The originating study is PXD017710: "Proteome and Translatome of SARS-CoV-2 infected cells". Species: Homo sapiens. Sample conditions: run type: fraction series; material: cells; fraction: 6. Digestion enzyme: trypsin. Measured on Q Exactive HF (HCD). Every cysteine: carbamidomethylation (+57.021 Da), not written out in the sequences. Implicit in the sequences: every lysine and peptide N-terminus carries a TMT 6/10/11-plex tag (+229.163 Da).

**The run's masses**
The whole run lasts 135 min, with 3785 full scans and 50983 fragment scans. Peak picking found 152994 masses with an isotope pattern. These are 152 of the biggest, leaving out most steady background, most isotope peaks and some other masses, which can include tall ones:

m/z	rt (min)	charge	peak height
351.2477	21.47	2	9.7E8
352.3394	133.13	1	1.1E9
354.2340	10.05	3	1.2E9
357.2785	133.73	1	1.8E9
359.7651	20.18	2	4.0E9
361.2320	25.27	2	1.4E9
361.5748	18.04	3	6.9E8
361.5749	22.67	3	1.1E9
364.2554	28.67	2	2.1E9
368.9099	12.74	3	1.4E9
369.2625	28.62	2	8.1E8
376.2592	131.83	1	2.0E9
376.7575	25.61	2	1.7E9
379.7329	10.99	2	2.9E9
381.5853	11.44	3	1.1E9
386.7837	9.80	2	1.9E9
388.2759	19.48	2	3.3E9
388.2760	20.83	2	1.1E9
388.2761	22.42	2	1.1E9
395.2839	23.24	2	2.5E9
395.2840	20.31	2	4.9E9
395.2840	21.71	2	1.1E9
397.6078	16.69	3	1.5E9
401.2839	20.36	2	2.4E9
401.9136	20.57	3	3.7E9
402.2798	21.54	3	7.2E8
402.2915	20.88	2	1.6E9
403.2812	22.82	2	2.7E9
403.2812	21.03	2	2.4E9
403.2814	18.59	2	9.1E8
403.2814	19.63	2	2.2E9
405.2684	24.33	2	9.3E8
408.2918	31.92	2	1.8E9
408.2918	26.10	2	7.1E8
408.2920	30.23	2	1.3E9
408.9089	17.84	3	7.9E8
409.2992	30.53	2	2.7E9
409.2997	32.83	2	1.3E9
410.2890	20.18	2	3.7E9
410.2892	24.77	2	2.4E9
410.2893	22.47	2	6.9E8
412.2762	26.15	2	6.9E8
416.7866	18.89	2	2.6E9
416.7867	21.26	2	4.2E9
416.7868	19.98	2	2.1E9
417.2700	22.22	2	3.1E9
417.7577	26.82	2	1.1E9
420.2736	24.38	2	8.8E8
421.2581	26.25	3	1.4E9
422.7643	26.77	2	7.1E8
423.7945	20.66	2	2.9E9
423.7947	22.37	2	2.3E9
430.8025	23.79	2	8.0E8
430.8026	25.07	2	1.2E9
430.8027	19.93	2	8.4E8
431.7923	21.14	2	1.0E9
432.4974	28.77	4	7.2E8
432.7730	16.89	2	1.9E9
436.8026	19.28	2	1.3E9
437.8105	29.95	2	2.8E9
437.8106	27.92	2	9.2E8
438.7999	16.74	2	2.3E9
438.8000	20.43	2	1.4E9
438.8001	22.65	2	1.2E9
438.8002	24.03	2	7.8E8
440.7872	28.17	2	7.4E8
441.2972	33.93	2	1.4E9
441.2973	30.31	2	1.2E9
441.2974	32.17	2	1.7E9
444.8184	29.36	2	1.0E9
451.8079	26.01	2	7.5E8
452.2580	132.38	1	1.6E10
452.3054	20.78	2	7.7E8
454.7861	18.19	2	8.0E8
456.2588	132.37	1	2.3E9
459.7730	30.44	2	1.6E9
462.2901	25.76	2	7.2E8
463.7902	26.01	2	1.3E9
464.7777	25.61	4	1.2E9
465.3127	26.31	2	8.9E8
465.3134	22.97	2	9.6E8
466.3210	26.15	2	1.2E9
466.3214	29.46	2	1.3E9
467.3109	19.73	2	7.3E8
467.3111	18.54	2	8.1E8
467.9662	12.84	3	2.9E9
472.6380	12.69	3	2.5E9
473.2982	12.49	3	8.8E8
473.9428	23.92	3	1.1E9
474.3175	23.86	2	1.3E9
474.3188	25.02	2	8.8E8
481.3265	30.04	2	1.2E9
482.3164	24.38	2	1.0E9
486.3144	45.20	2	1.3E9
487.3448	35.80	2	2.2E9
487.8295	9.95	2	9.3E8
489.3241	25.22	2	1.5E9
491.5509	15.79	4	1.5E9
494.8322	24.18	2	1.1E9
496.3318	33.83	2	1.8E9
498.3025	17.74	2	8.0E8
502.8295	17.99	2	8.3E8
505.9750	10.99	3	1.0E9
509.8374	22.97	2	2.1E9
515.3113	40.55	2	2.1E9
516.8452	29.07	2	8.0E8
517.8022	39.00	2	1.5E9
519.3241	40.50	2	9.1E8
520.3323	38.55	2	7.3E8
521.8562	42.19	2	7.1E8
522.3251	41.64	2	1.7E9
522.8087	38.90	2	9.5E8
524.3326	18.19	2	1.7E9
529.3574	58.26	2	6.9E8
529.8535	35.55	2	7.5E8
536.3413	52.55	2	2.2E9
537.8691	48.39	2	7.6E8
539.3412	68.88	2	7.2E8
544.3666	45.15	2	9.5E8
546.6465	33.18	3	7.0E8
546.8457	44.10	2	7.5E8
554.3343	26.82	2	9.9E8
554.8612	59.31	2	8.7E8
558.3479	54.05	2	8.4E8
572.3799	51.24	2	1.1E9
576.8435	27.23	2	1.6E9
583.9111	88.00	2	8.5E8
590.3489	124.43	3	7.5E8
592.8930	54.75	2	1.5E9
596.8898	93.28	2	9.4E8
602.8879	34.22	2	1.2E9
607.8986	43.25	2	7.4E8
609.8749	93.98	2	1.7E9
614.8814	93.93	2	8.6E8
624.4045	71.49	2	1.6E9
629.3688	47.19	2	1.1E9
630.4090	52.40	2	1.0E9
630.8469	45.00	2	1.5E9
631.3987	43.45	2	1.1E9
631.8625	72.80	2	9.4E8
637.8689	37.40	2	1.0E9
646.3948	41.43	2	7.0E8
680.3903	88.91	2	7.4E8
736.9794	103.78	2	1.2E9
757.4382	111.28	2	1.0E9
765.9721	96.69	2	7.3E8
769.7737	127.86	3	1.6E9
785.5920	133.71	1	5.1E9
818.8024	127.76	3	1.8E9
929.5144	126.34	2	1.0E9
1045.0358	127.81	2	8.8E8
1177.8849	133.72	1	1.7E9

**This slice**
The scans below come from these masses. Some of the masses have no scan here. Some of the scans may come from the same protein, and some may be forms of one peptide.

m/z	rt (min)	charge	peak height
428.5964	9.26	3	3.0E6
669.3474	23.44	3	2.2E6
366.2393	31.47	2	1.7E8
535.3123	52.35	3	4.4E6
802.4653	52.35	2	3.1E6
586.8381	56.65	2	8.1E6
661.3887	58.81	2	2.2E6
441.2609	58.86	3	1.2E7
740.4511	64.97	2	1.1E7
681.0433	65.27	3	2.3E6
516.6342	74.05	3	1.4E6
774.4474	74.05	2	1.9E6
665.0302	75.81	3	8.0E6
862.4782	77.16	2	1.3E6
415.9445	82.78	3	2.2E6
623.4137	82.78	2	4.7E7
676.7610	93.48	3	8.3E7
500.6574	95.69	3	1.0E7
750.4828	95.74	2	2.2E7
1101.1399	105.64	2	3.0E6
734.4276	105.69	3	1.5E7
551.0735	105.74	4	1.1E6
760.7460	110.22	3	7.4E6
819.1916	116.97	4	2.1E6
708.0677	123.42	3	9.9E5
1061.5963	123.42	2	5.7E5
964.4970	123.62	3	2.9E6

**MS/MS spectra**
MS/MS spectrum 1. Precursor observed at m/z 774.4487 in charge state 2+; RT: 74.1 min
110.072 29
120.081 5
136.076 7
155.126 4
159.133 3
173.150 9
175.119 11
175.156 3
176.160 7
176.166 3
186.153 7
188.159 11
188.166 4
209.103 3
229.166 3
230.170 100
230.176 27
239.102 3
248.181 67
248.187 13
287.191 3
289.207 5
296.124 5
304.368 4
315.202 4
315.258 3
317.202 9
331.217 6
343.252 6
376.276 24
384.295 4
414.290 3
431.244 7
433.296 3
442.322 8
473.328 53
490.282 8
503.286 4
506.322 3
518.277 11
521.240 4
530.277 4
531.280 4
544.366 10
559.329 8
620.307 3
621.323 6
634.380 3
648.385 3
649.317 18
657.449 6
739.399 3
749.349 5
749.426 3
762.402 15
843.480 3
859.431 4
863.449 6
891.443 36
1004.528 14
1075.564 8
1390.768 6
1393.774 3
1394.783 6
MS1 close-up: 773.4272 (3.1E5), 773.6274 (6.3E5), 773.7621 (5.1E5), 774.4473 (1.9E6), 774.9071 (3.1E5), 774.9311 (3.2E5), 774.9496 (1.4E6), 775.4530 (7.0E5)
First choice: SNSMLELAPK
P(correct): 99%
Protein: Cingulin (CGN, Q9P2M7)
Marked peaks: 376.276 y1, 473.328 y2, 544.366 y3, 657.449 y4, 559.329 y8(2+), 317.202 b1, 431.244 b2, 518.277 b3, 649.317 b4, 762.402 b5, 891.443 b6, 1004.528 b7, 1075.564 b8, 289.207 a1, 490.282 a3, 621.323 a4, 863.449 a6, 230.170 cleaved tag

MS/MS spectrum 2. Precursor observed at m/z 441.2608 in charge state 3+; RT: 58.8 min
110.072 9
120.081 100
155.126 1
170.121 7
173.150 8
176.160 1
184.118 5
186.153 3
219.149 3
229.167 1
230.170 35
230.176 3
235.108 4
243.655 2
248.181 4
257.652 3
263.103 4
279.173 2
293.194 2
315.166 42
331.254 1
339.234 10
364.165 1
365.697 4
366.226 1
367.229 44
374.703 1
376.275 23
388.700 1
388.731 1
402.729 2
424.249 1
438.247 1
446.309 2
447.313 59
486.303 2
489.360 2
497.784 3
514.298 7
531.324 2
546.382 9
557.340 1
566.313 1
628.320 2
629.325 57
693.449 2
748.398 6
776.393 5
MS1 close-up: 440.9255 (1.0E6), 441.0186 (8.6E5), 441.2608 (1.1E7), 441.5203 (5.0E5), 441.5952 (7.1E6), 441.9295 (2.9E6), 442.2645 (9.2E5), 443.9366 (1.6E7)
First choice: HFDFVAK
P(correct): 99%
Protein: cGMP-inhibited 3',5'-cyclic phosphodiesterase 3A (PDE3A, Q14432)
Marked peaks: 376.275 y1, 447.313 y2, 546.382 y3, 693.449 y4, 367.229 b1, 184.118 b1(2+), 514.298 b2, 257.652 b2(2+), 629.325 b3, 315.166 b3(2+), 776.393 b4, 388.700 b4(2+), 339.234 a1, 486.303 a2, 748.398 a4, 235.108 int. FD-CO, 263.103 int. FD, 110.072 immonium H, 120.081 immonium F, 230.170 cleaved tag

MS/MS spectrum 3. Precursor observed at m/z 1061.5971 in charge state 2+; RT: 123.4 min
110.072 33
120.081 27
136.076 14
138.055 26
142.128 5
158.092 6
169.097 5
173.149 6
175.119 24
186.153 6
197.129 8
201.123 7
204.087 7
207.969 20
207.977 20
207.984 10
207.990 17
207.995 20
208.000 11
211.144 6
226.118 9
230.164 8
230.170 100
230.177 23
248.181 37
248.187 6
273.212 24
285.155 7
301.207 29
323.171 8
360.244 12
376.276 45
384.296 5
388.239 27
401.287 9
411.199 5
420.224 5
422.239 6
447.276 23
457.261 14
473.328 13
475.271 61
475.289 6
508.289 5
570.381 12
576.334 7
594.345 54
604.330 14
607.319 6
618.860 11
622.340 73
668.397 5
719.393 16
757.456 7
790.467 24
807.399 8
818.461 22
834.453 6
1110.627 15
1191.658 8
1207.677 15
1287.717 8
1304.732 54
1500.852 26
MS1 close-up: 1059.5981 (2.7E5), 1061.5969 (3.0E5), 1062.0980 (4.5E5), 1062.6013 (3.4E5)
First choice: ASSFPVPPPGAQGVAELLR
P(correct): 99%
Protein: Malonyl-CoA-acyl carrier protein transacylase, mitochondrial (MCAT, Q8IVS2)
Marked peaks: 175.119 y1, 401.287 y3, 757.456 y7, 1110.627 y11, 1207.677 y12, 1304.732 y13, 1500.852 y15, 301.207 b1, 388.239 b2, 475.271 b3, 622.340 b4, 719.393 b5, 818.461 b6, 158.092 y1-NH3, 457.261 b3-H2O, 604.330 b4-H2O, 273.212 a1, 360.244 a2, 447.276 a3, 594.345 a4, 790.467 a6, 197.129 int. PV, 226.118 int. PGA, 285.155 int. QGV, 323.171 int. PPGA, 411.199 int. PGAQG, 420.224 int. PPPGA, 120.081 immonium F, 230.170 cleaved tag

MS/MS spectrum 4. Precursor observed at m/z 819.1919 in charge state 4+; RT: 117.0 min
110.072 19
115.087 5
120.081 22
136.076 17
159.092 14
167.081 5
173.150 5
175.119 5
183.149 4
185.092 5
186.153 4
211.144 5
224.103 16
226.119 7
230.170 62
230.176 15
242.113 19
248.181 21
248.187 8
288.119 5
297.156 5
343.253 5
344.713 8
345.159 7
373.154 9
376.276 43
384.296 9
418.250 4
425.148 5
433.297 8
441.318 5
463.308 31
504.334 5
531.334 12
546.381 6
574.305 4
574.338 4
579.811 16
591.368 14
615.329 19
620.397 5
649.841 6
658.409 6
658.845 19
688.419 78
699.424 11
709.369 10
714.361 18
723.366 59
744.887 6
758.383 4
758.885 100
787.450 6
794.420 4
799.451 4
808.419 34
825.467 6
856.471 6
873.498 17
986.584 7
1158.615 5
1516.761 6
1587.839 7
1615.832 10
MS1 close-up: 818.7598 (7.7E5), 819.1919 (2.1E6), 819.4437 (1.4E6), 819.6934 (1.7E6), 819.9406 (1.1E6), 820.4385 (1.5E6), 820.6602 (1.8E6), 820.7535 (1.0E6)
First choice: IRAEAMQEASEAVPSGMLSVLGQPQSK isolated at M+1
P(correct): 99%
Protein: Malonyl-CoA-acyl carrier protein transacylase, mitochondrial (MCAT, Q8IVS2)
Marked peaks: 376.276 y1, 463.308 y2, 591.368 y3, 688.419 y4, 344.713 y4(2+), 873.498 y6, 986.584 y7, 343.253 b1, 1158.615 b8, 579.811 b8(2+), 615.329 b9(2+), 658.845 b10(2+), 723.366 b11(2+), 1516.761 b12, 758.885 b12(2+), 1615.832 b13, 808.419 b13(2+), 574.338 y3-NH3, 799.451 y5-NH3, 856.471 y6-NH3, 649.841 b10-H2O(2+), 714.361 b11-H2O(2+), 1587.839 a13, 167.081 int. PS-H2O, 185.092 int. PS, 224.103 int. PSG-H2O, 226.119 int. QP, 242.113 int. PSG, 288.119 int. EAS, 373.154 int. PSGM, 230.170 cleaved tag

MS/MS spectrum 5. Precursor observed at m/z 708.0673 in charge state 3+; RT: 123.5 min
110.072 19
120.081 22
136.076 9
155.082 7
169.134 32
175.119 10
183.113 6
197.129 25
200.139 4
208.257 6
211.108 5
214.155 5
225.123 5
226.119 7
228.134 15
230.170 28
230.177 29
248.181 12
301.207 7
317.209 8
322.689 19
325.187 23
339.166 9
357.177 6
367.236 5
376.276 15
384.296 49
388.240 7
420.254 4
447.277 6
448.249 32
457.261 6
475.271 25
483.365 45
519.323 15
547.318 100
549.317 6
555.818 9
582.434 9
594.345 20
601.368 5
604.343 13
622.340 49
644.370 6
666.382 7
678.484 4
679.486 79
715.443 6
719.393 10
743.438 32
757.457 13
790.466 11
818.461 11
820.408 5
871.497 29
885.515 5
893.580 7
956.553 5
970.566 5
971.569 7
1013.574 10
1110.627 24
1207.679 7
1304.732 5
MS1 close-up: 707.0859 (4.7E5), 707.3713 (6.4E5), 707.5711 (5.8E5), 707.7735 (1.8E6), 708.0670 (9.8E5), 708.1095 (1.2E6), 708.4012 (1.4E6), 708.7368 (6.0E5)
Same neutral mass as scan 3, at another charge and at about the same time. Shared peaks include that scan's b4, b5, b6, y1, y7, y11, y12 and y13.
First choice: ASSFPVPPPGAQGVAELLR
P(correct): 99%
Protein: Malonyl-CoA-acyl carrier protein transacylase, mitochondrial (MCAT, Q8IVS2)
Marked peaks: 175.119 y1, 601.368 y5, 757.457 y7, 885.515 y8, 956.553 y9, 1013.574 y10, 1110.627 y11, 555.818 y11(2+), 1207.679 y12, 604.343 y12(2+), 1304.732 y13, 301.207 b1, 388.240 b2, 475.271 b3, 622.340 b4, 719.393 b5, 818.461 b6, 457.261 b3-H2O, 447.277 a3, 594.345 a4, 790.466 a6, 226.119 int. PGA, 228.134 int. GVA, 357.177 int. GVAE, 120.081 immonium F, 230.170 cleaved tag

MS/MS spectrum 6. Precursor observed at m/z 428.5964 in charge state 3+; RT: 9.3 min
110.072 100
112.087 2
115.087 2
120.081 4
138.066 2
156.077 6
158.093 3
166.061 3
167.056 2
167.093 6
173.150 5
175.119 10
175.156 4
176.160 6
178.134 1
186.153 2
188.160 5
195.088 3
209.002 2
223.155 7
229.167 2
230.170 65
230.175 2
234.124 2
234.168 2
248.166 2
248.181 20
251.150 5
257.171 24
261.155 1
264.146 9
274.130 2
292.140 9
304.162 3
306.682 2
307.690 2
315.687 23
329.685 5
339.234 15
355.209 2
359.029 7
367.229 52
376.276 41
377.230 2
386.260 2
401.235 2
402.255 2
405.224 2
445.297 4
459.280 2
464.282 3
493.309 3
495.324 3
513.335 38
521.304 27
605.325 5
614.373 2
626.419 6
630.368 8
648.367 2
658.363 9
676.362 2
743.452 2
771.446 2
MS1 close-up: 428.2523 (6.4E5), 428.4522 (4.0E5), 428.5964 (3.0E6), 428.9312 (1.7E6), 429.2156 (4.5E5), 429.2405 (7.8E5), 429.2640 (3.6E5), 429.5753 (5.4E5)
First choice: HPGHIHK
P(correct): 90%
Runners-up: HPGHLHK 5%
Leucine and isoleucine cannot be told apart here.
Protein: Malonyl-CoA-acyl carrier protein transacylase, mitochondrial (MCAT, Q8IVS2) (or a close relative)
Marked peaks (best match): 376.276 y1, 513.335 y2, 257.171 y2(2+), 626.419 y3, 459.280 y6(2+), 367.229 b1, 464.282 b2, 521.304 b3, 261.155 b3(2+), 658.363 b4, 329.685 b4(2+), 771.446 b5, 495.324 y2-H2O, 339.234 a1, 493.309 a3, 630.368 a4, 743.452 a5, 167.093 int. GH-CO, 195.088 int. GH, 223.155 int. HI-CO, 251.150 int. HI, 292.140 int. PGH, 405.224 int. PGHI, 110.072 immonium H, 230.170 cleaved tag

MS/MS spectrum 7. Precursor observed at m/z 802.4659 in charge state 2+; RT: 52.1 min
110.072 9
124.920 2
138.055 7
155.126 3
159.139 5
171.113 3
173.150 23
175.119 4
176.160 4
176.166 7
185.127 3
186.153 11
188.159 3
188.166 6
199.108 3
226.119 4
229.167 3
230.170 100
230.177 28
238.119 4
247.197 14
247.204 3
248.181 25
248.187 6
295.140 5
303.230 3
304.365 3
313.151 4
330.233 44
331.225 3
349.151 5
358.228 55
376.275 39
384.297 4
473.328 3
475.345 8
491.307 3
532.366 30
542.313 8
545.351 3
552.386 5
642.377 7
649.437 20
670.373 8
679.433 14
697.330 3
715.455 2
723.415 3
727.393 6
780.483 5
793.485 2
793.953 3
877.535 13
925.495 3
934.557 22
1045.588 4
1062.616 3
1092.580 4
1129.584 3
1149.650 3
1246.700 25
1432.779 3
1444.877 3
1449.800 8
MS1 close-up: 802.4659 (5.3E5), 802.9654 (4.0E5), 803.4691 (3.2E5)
First choice: QPSQGPTFGVK
P(correct): 99%
Protein: Monofunctional C1-tetrahydrofolate synthase, mitochondrial (MTHFD1L, Q6UB35)
Marked peaks: 376.275 y1, 475.345 y2, 532.366 y3, 679.433 y4, 780.483 y5, 877.535 y6, 934.557 y7, 1062.616 y8, 1149.650 y9, 1246.700 y10, 358.228 b1, 542.313 b3, 670.373 b4, 727.393 b5, 925.495 b7, 1129.584 b9, 1045.588 y8-NH3, 330.233 a1, 642.377 a4, 793.953 precursor-NH3(2+), 171.113 int. PT-CO, 199.108 int. PT, 295.140 int. PSQ-H2O, 313.151 int. PSQ, 230.170 cleaved tag

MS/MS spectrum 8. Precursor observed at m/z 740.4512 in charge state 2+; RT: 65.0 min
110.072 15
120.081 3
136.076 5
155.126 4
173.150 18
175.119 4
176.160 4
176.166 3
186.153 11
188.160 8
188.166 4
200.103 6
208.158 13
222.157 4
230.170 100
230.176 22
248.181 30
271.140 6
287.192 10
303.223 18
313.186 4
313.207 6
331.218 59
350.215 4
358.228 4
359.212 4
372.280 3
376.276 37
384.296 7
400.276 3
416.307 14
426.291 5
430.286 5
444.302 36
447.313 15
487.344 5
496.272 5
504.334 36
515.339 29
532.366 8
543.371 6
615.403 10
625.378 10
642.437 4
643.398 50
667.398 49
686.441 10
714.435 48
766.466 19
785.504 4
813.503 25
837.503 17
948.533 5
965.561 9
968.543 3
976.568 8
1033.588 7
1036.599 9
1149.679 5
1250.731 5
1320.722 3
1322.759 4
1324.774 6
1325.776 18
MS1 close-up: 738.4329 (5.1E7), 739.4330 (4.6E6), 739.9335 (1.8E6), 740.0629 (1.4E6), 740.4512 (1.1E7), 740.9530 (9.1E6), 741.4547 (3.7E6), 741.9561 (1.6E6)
First choice: TIAQAVYGAK
P(correct): 99%
Protein: Monofunctional C1-tetrahydrofolate synthase, mitochondrial (MTHFD1L, Q6UB35)
Marked peaks: 376.276 y1, 447.313 y2, 504.334 y3, 667.398 y4, 766.466 y5, 837.503 y6, 965.561 y7, 1036.599 y8, 1149.679 y9, 331.218 b1, 444.302 b2, 515.339 b3, 643.398 b4, 714.435 b5, 813.503 b6, 976.568 b7, 1033.588 b8, 430.286 y2-NH3, 948.533 y7-NH3, 426.291 b2-H2O, 303.223 a1, 416.307 a2, 487.344 a3, 615.403 a4, 686.441 a5, 785.504 a6, 200.103 int. AQ, 271.140 int. AQA, 313.186 int. IAQ, 136.076 immonium Y, 230.170 cleaved tag

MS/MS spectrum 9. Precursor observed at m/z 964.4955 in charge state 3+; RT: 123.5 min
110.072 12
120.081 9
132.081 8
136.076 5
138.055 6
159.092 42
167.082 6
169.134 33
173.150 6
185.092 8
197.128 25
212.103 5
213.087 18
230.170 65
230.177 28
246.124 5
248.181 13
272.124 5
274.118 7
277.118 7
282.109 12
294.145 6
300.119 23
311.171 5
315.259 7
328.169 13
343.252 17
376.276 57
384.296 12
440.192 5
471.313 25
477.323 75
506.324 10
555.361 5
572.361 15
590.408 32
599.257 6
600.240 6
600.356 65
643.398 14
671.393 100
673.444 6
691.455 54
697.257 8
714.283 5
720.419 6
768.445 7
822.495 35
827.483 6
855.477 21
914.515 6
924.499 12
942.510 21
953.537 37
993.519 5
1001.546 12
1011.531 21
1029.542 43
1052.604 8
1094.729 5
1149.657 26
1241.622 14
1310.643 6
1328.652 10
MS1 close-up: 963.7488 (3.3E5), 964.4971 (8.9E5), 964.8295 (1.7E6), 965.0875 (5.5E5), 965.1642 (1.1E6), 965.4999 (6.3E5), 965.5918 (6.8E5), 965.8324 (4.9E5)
First choice: LQEAPSSSPDSWNNPVMMTLTK
P(correct): 99%
Protein: cGMP-inhibited 3',5'-cyclic phosphodiesterase 3A (PDE3A, Q14432)
Marked peaks: 376.276 y1, 477.323 y2, 590.408 y3, 691.455 y4, 822.495 y5, 953.537 y6, 1052.604 y7, 1149.657 y8, 343.252 b1, 471.313 b2, 600.356 b3, 671.393 b4, 768.445 b5, 855.477 b6, 942.510 b7, 1029.542 b8, 1241.622 b10, 1328.652 b11, 673.444 y4-H2O, 924.499 b7-H2O, 1011.531 b8-H2O, 1310.643 b11-H2O, 315.259 a1, 572.361 a3, 643.398 a4, 827.483 a6, 914.515 a7, 1001.546 a8, 167.082 int. PS-H2O, 169.134 int. PV-CO, 185.092 int. PS, 197.128 int. PV, 212.103 int. NP, 213.087 int. PD, 246.124 int. SW-CO, 272.124 int. PSS, 274.118 int. SW, 282.109 int. SPD-H2O, 300.119 int. SPD, 311.171 int. NPV, 328.169 int. PVM, 600.240 int. PDSWN, 714.283 int. PDSWNN, 159.092 immonium W, 230.170 cleaved tag

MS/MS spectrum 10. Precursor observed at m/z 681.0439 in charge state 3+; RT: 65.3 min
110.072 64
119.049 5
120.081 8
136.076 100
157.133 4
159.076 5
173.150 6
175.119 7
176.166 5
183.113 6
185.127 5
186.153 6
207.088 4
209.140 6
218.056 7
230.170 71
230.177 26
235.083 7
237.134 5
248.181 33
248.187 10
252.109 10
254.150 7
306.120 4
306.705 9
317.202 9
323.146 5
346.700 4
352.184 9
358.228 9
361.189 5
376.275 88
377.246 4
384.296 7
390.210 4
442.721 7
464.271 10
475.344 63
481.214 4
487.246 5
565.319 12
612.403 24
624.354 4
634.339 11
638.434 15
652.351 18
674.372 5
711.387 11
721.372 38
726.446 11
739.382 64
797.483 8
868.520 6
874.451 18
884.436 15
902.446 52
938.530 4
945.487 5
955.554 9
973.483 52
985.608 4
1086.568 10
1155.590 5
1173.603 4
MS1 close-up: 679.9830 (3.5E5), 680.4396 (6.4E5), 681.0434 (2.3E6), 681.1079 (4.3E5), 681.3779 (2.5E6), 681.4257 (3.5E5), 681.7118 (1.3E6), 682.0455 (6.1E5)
First choice: SFTSSYAISAANHVK
P(correct): 99%
Protein: cGMP-inhibited 3',5'-cyclic phosphodiesterase 3A (PDE3A, Q14432)
Marked peaks: 376.275 y1, 475.344 y2, 612.403 y3, 306.705 y3(2+), 726.446 y4, 797.483 y5, 868.520 y6, 955.554 y7, 317.202 b1, 464.271 b2, 565.319 b3, 652.351 b4, 739.382 b5, 902.446 b6, 973.483 b7, 1086.568 b8, 1173.603 b9, 938.530 y7-NH3, 634.339 b4-H2O, 721.372 b5-H2O, 884.436 b6-H2O, 1155.590 b9-H2O, 624.354 a4, 711.387 a5, 874.451 a6, 945.487 a7, 157.133 int. AI-CO, 159.076 int. SA, 185.127 int. AI, 209.140 int. HV-CO, 237.134 int. HV, 252.109 int. NH, 323.146 int. ANH, 110.072 immonium H, 120.081 immonium F, 136.076 immonium Y, 230.170 cleaved tag

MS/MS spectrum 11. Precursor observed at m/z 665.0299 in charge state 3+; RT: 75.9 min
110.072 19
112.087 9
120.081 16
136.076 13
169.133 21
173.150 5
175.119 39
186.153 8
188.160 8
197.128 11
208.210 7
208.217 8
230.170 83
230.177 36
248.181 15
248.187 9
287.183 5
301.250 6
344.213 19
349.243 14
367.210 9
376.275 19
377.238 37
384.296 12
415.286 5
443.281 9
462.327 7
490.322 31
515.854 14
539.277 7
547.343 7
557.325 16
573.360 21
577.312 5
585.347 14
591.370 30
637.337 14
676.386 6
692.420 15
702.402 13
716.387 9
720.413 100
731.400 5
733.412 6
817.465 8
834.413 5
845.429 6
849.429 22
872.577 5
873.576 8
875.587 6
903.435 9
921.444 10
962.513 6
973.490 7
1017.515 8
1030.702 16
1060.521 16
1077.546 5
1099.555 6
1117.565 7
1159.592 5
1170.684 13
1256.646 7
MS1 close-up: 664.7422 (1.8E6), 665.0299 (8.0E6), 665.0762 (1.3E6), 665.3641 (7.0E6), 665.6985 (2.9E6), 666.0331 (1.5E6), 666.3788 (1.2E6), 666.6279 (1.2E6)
First choice: FITEPVSGAEMGTLRR
P(correct): 99%
Protein: Cingulin (CGN, Q9P2M7)
Marked peaks: 175.119 y1, 733.412 y6, 367.210 y6(2+), 1077.546 y10, 539.277 y10(2+), 637.337 y12(2+), 377.238 b1, 490.322 b2, 591.370 b3, 720.413 b4, 817.465 b5, 585.347 y5-NH3, 716.387 y6-NH3, 845.429 y7-NH3, 973.490 y9-NH3, 1060.521 y10-NH3, 1159.592 y11-NH3, 1256.646 y12-NH3, 573.360 b3-H2O, 702.402 b4-H2O, 349.243 a1, 462.327 a2, 692.420 a4, 169.133 int. PV-CO, 197.128 int. PV, 112.087 immonium R-NH3, 120.081 immonium F, 230.170 cleaved tag

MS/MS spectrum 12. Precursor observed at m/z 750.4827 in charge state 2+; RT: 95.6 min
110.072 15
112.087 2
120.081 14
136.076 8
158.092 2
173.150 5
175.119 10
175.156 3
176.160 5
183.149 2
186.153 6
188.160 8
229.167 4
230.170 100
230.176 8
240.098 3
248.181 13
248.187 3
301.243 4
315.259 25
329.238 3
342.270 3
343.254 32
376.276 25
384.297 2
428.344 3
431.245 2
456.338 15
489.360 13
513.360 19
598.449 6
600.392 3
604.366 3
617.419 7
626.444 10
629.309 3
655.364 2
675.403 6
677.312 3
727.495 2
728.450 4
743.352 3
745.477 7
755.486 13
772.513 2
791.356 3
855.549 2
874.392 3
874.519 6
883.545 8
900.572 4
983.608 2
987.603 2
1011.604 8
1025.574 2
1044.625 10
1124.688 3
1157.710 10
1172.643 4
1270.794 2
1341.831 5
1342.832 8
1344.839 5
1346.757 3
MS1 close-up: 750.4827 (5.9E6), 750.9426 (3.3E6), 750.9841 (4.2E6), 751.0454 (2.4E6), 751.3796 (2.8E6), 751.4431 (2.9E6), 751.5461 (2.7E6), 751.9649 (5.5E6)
First choice: ILGLEQQLK
P(correct): 99%
Protein: Cingulin (CGN, Q9P2M7)
Marked peaks: 376.276 y1, 489.360 y2, 617.419 y3, 745.477 y4, 874.519 y5, 987.603 y6, 1044.625 y7, 1157.710 y8, 343.254 b1, 456.338 b2, 513.360 b3, 626.444 b4, 755.486 b5, 883.545 b6, 1011.604 b7, 1124.688 b8, 600.392 y3-NH3, 728.450 y4-NH3, 315.259 a1, 428.344 a2, 598.449 a4, 727.495 a5, 855.549 a6, 983.608 a7, 230.170 cleaved tag

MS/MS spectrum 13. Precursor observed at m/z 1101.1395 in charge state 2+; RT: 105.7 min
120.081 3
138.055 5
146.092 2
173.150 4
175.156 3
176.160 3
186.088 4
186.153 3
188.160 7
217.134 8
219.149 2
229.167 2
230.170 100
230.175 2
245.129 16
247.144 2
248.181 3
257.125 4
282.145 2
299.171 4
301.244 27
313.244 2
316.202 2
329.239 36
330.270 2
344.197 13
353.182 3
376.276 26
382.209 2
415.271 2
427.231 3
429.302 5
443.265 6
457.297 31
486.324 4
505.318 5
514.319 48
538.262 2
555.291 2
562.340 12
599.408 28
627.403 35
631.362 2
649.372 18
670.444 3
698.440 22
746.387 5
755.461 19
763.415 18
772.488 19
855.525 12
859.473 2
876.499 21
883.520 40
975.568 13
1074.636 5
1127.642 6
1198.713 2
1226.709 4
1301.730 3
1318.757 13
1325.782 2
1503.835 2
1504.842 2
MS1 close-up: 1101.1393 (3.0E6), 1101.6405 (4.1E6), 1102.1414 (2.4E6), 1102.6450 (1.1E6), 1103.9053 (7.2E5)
First choice: VQGIAGQPFVVLNSGEK
P(correct): 99%
Protein: Cingulin (CGN, Q9P2M7)
Marked peaks: 376.276 y1, 505.318 y2, 562.340 y3, 649.372 y4, 763.415 y5, 876.499 y6, 975.568 y7, 1074.636 y8, 1318.757 y10, 1503.835 y12, 329.239 b1, 457.297 b2, 514.319 b3, 627.403 b4, 698.440 b5, 755.461 b6, 883.520 b7, 1127.642 b9, 1226.709 b10, 1325.782 b11, 631.362 y4-H2O, 746.387 y5-NH3, 859.473 y6-NH3, 1301.730 y10-NH3, 301.244 a1, 429.302 a2, 486.324 a3, 599.408 a4, 670.444 a5, 855.525 a7, 1198.713 a10, 186.088 int. QG, 217.134 int. PF-CO, 219.149 int. FV-CO, 245.129 int. PF, 247.144 int. FV, 257.125 int. AGQ, 299.171 int. QGI, 344.197 int. PFV, 443.265 int. PFVV, 120.081 immonium F, 230.170 cleaved tag, 1504.842 y12+i

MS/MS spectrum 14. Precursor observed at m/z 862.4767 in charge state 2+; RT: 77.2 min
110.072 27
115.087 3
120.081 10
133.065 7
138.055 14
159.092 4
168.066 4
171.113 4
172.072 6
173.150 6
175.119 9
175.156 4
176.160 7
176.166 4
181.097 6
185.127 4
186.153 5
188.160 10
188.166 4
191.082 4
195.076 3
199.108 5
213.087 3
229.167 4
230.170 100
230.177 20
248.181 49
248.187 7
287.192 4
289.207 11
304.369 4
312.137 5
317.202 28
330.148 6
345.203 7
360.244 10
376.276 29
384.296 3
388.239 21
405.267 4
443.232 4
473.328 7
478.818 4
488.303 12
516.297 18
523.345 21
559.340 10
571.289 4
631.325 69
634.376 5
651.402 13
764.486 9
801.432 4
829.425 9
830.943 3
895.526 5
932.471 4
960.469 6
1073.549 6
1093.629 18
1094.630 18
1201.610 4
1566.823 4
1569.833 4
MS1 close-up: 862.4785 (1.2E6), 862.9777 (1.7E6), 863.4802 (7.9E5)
First choice: SAQDPTMLQFK
P(correct): 99%
Protein: Cingulin (CGN, Q9P2M7)
Marked peaks: 376.276 y1, 523.345 y2, 651.402 y3, 764.486 y4, 895.526 y5, 1093.629 y7, 317.202 b1, 388.239 b2, 516.297 b3, 631.325 b4, 829.425 b6, 960.469 b7, 1073.549 b8, 1201.610 b9, 634.376 y3-NH3, 289.207 a1, 360.244 a2, 488.303 a3, 801.432 a6, 932.471 a7, 171.113 int. PT-CO, 181.097 int. PT-H2O, 199.108 int. PT, 213.087 int. DP, 312.137 int. PTM-H2O, 330.148 int. PTM, 443.232 int. PTML, 571.289 int. PTMLQ, 120.081 immonium F, 230.170 cleaved tag, 1094.630 y7+i

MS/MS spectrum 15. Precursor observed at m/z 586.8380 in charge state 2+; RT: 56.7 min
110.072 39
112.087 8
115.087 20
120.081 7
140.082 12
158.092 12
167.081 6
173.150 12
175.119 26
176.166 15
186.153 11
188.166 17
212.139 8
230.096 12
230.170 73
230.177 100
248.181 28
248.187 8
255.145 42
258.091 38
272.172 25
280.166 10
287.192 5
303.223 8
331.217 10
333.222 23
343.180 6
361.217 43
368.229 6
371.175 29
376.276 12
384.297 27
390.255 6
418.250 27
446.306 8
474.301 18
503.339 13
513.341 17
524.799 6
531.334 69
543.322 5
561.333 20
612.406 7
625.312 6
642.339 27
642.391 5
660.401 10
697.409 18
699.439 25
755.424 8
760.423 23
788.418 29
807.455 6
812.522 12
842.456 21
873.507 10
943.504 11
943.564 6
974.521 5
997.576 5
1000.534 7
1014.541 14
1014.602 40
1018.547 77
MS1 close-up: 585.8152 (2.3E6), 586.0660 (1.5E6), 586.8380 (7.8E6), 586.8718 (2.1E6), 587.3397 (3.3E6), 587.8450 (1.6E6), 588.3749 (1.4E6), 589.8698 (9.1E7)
First choice: TSLPCIPR
P(correct): 99%
Protein: cGMP-inhibited 3',5'-cyclic phosphodiesterase 3A (PDE3A, Q14432)
Marked peaks: 175.119 y1, 272.172 y2, 642.339 y5, 755.424 y6, 842.456 y7, 331.217 b1, 418.250 b2, 531.334 b3, 788.418 b5, 158.092 y1-NH3, 255.145 y2-NH3, 368.229 y3-NH3, 625.312 y5-NH3, 303.223 a1, 390.255 a2, 503.339 a3, 760.423 a5, 371.175 int. LPC, 112.087 immonium R-NH3, 230.170 cleaved tag

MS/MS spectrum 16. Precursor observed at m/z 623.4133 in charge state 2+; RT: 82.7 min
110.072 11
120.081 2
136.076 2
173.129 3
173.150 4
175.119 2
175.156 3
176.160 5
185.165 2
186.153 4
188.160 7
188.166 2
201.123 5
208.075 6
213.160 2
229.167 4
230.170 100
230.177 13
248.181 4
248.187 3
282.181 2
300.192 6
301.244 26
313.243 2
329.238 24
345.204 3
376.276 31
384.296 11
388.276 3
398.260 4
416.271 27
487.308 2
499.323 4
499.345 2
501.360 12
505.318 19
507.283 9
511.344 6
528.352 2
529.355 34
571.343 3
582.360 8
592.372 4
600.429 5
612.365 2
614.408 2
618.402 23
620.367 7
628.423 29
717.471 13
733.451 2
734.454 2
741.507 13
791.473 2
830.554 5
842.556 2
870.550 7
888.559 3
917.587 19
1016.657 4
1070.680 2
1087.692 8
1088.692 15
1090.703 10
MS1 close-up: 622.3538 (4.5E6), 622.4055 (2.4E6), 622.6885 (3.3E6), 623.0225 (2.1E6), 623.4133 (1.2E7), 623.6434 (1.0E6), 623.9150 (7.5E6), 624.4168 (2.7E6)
First choice: VSLVLEK
P(correct): 99%
Protein: Cingulin (CGN, Q9P2M7)
Marked peaks: 376.276 y1, 505.318 y2, 618.402 y3, 717.471 y4, 830.554 y5, 917.587 y6, 329.238 b1, 416.271 b2, 529.355 b3, 628.423 b4, 741.507 b5, 870.550 b6, 487.308 y2-H2O, 398.260 b2-H2O, 511.344 b3-H2O, 301.244 a1, 388.276 a2, 501.360 a3, 600.429 a4, 842.556 a6, 614.408 precursor-H2O(2+), 173.129 int. SL-CO, 185.165 int. LV-CO, 201.123 int. SL, 213.160 int. LV, 282.181 int. SLV-H2O, 300.192 int. SLV, 230.170 cleaved tag

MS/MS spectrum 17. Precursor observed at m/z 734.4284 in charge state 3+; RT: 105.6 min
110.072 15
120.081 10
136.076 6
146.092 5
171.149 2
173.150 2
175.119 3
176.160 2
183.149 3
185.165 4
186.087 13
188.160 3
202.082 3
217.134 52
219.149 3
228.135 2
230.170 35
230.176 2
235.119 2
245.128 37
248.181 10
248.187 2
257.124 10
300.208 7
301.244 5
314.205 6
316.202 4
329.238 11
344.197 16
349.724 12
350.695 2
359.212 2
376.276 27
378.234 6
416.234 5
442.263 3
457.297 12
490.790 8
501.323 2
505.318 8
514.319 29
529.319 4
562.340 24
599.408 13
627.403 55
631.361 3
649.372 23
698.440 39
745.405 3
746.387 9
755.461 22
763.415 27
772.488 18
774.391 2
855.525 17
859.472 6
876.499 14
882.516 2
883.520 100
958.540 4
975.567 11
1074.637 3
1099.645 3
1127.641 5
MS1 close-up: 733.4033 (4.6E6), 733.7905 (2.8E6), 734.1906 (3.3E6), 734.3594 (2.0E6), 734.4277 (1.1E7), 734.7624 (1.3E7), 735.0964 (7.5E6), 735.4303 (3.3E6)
The same neutral mass as scan 13, at another charge and at about the same time. The peaks in common include scan 13's y1, y2, y3, y4, y5, y6, y7 and y8.
First choice: VQGIAGQPFVVLNSGEK
P(correct): 99%
Protein: Cingulin (CGN, Q9P2M7)
Marked peaks: 376.276 y1, 505.318 y2, 562.340 y3, 649.372 y4, 763.415 y5, 876.499 y6, 975.567 y7, 1074.637 y8, 329.238 b1, 457.297 b2, 514.319 b3, 627.403 b4, 698.440 b5, 755.461 b6, 883.520 b7, 1127.641 b9, 631.361 y4-H2O, 745.405 y5-H2O, 746.387 y5-NH3, 859.472 y6-NH3, 958.540 y7-NH3, 301.244 a1, 599.408 a4, 855.525 a7, 1099.645 a9, 186.087 int. QG, 202.082 int. NS, 217.134 int. PF-CO, 228.135 int. LN, 245.128 int. PF, 257.124 int. AGQ, 344.197 int. PFV, 120.081 immonium F, 230.170 cleaved tag

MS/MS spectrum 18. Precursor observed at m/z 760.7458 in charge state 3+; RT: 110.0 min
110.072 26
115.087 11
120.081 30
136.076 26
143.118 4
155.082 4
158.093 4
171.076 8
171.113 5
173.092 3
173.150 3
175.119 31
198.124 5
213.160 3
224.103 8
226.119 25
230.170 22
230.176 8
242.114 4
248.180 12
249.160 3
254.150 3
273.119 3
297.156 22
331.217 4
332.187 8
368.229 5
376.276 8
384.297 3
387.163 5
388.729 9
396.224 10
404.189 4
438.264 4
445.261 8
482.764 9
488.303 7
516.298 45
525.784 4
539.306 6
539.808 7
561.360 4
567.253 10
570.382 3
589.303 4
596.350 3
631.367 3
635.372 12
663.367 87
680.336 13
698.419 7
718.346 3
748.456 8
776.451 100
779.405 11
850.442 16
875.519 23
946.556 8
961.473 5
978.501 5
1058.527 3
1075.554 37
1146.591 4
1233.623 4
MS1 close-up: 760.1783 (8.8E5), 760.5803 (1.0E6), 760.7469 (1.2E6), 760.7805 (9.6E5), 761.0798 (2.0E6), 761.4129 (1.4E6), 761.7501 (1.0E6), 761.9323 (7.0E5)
First choice: TNAFLVATSAPQAVLYNDR
P(correct): 99%
Protein: cGMP-inhibited 3',5'-cyclic phosphodiesterase 3A (PDE3A, Q14432)
Marked peaks: 175.119 y1, 404.189 y3, 567.253 y4, 680.336 y5, 779.405 y6, 850.442 y7, 978.501 y8, 1075.554 y9, 1146.591 y10, 1233.623 y11, 331.217 b1, 445.261 b2, 516.298 b3, 663.367 b4, 776.451 b5, 875.519 b6, 946.556 b7, 158.093 y1-NH3, 273.119 y2-NH3, 387.163 y3-NH3, 961.473 y8-NH3, 1058.527 y9-NH3, 488.303 a3, 635.372 a4, 748.456 a5, 143.118 int. VA-CO, 155.082 int. AT-H2O, 171.113 int. VA, 173.092 int. AT, 198.124 int. PQ-CO, 213.160 int. LV, 226.119 int. PQ, 297.156 int. APQ, 396.224 int. PQAV, 120.081 immonium F, 136.076 immonium Y, 230.170 cleaved tag

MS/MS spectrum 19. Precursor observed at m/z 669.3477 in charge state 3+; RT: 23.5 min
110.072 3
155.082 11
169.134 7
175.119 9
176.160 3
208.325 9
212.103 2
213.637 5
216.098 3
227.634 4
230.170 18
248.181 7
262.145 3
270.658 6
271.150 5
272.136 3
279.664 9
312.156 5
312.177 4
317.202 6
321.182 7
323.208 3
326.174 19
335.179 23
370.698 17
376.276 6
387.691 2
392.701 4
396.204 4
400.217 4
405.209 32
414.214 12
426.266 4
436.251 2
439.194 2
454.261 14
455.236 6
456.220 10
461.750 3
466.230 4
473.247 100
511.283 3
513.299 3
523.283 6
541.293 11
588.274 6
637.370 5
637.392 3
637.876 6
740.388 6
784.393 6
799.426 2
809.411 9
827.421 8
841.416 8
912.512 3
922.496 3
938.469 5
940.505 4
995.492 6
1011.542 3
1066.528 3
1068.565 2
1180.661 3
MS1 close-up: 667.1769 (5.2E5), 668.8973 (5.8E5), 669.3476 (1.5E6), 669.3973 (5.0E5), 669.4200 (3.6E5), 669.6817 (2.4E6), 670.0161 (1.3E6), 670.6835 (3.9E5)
First choice: SHSQASLAGPGPVDPSNR
P(correct): 99%
Protein: Cingulin (CGN, Q9P2M7)
Marked peaks: 175.119 y1, 473.247 y4, 588.274 y5, 784.393 y7, 392.701 y7(2+), 841.416 y8, 938.469 y9, 995.492 y10, 1066.528 y11, 317.202 b1, 454.261 b2, 227.634 b2(2+), 541.293 b3, 271.150 b3(2+), 335.179 b4(2+), 740.388 b5, 370.698 b5(2+), 827.421 b6, 414.214 b6(2+), 940.505 b7, 1011.542 b8, 1068.565 b9, 272.136 y2-NH3, 455.236 y4-H2O, 456.220 y4-NH3, 436.251 b2-H2O, 523.283 b3-H2O, 262.145 b3-H2O(2+), 326.174 b4-H2O(2+), 809.411 b6-H2O, 405.209 b6-H2O(2+), 922.496 b7-H2O, 461.750 b7-H2O(2+), 426.266 a2, 513.299 a3, 799.426 a6, 912.512 a7, 155.082 int. GP, 212.103 int. GPG, 216.098 int. SQ, 312.156 int. PVD, 400.217 int. QASL, 466.230 int. PGPVD, 110.072 immonium H, 230.170 cleaved tag

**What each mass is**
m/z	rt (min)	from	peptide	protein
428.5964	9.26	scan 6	HPGHIHK	MCAT (or a close relative)
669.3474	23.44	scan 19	SHSQASLAGPGPVDPSNR	CGN
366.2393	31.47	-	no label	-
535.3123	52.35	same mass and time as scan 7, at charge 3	QPSQGPTFGVK	MTHFD1L
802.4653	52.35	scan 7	QPSQGPTFGVK	MTHFD1L
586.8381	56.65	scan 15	TSLPCIPR	PDE3A
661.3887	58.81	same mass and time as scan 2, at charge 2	HFDFVAK	PDE3A
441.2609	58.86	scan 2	HFDFVAK	PDE3A
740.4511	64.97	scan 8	TIAQAVYGAK	MTHFD1L
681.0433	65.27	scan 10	SFTSSYAISAANHVK	PDE3A
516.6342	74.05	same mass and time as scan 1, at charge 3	SNSMLELAPK	CGN
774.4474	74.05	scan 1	SNSMLELAPK	CGN
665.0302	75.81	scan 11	FITEPVSGAEMGTLRR	CGN
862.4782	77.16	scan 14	SAQDPTMLQFK	CGN
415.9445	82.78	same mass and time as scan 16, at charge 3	VSLVLEK	CGN
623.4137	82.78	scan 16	VSLVLEK	CGN
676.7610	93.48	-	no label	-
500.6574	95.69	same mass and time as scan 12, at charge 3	ILGLEQQLK	CGN
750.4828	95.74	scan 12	ILGLEQQLK	CGN
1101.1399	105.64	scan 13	VQGIAGQPFVVLNSGEK	CGN
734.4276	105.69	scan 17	VQGIAGQPFVVLNSGEK	CGN
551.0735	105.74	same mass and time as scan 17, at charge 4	VQGIAGQPFVVLNSGEK	CGN
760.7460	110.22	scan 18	TNAFLVATSAPQAVLYNDR	PDE3A
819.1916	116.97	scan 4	IRAEAMQEASEAVPSGMLSVLGQPQSK isolated at M+1	MCAT
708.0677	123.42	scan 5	ASSFPVPPPGAQGVAELLR	MCAT
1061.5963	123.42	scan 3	ASSFPVPPPGAQGVAELLR	MCAT
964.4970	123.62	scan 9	LQEAPSSSPDSWNNPVMMTLTK	PDE3A

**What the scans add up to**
- Scans 1, 11, 12, 13, 14, 16, 17 and 19: 7 peptides of Cingulin (CGN, Q9P2M7). These scans cover residues 22-37, 57-73, 135-162, 283-293, 337-343 and 739-747 of its 1203 residues.
- Scans 2, 9, 10, 15 and 18: 5 peptides of cGMP-inhibited 3',5'-cyclic phosphodiesterase 3A (PDE3A, Q14432). These scans cover residues 311-318, 468-489, 492-506, 844-862 and 913-919 of its 1141 residues.
- Scans 3, 4, 5 and 6: 3 peptides of Malonyl-CoA-acyl carrier protein transacylase, mitochondrial (MCAT, Q8IVS2). These scans cover residues 22-40, 177-203 and 308-314 of its 390 residues. 1 of the peptides could also come from a close relative.
- Scans 7 and 8: 2 peptides of Monofunctional C1-tetrahydrofolate synthase, mitochondrial (MTHFD1L, Q6UB35). These scans cover residues 454-464 and 871-880 of its 978 residues.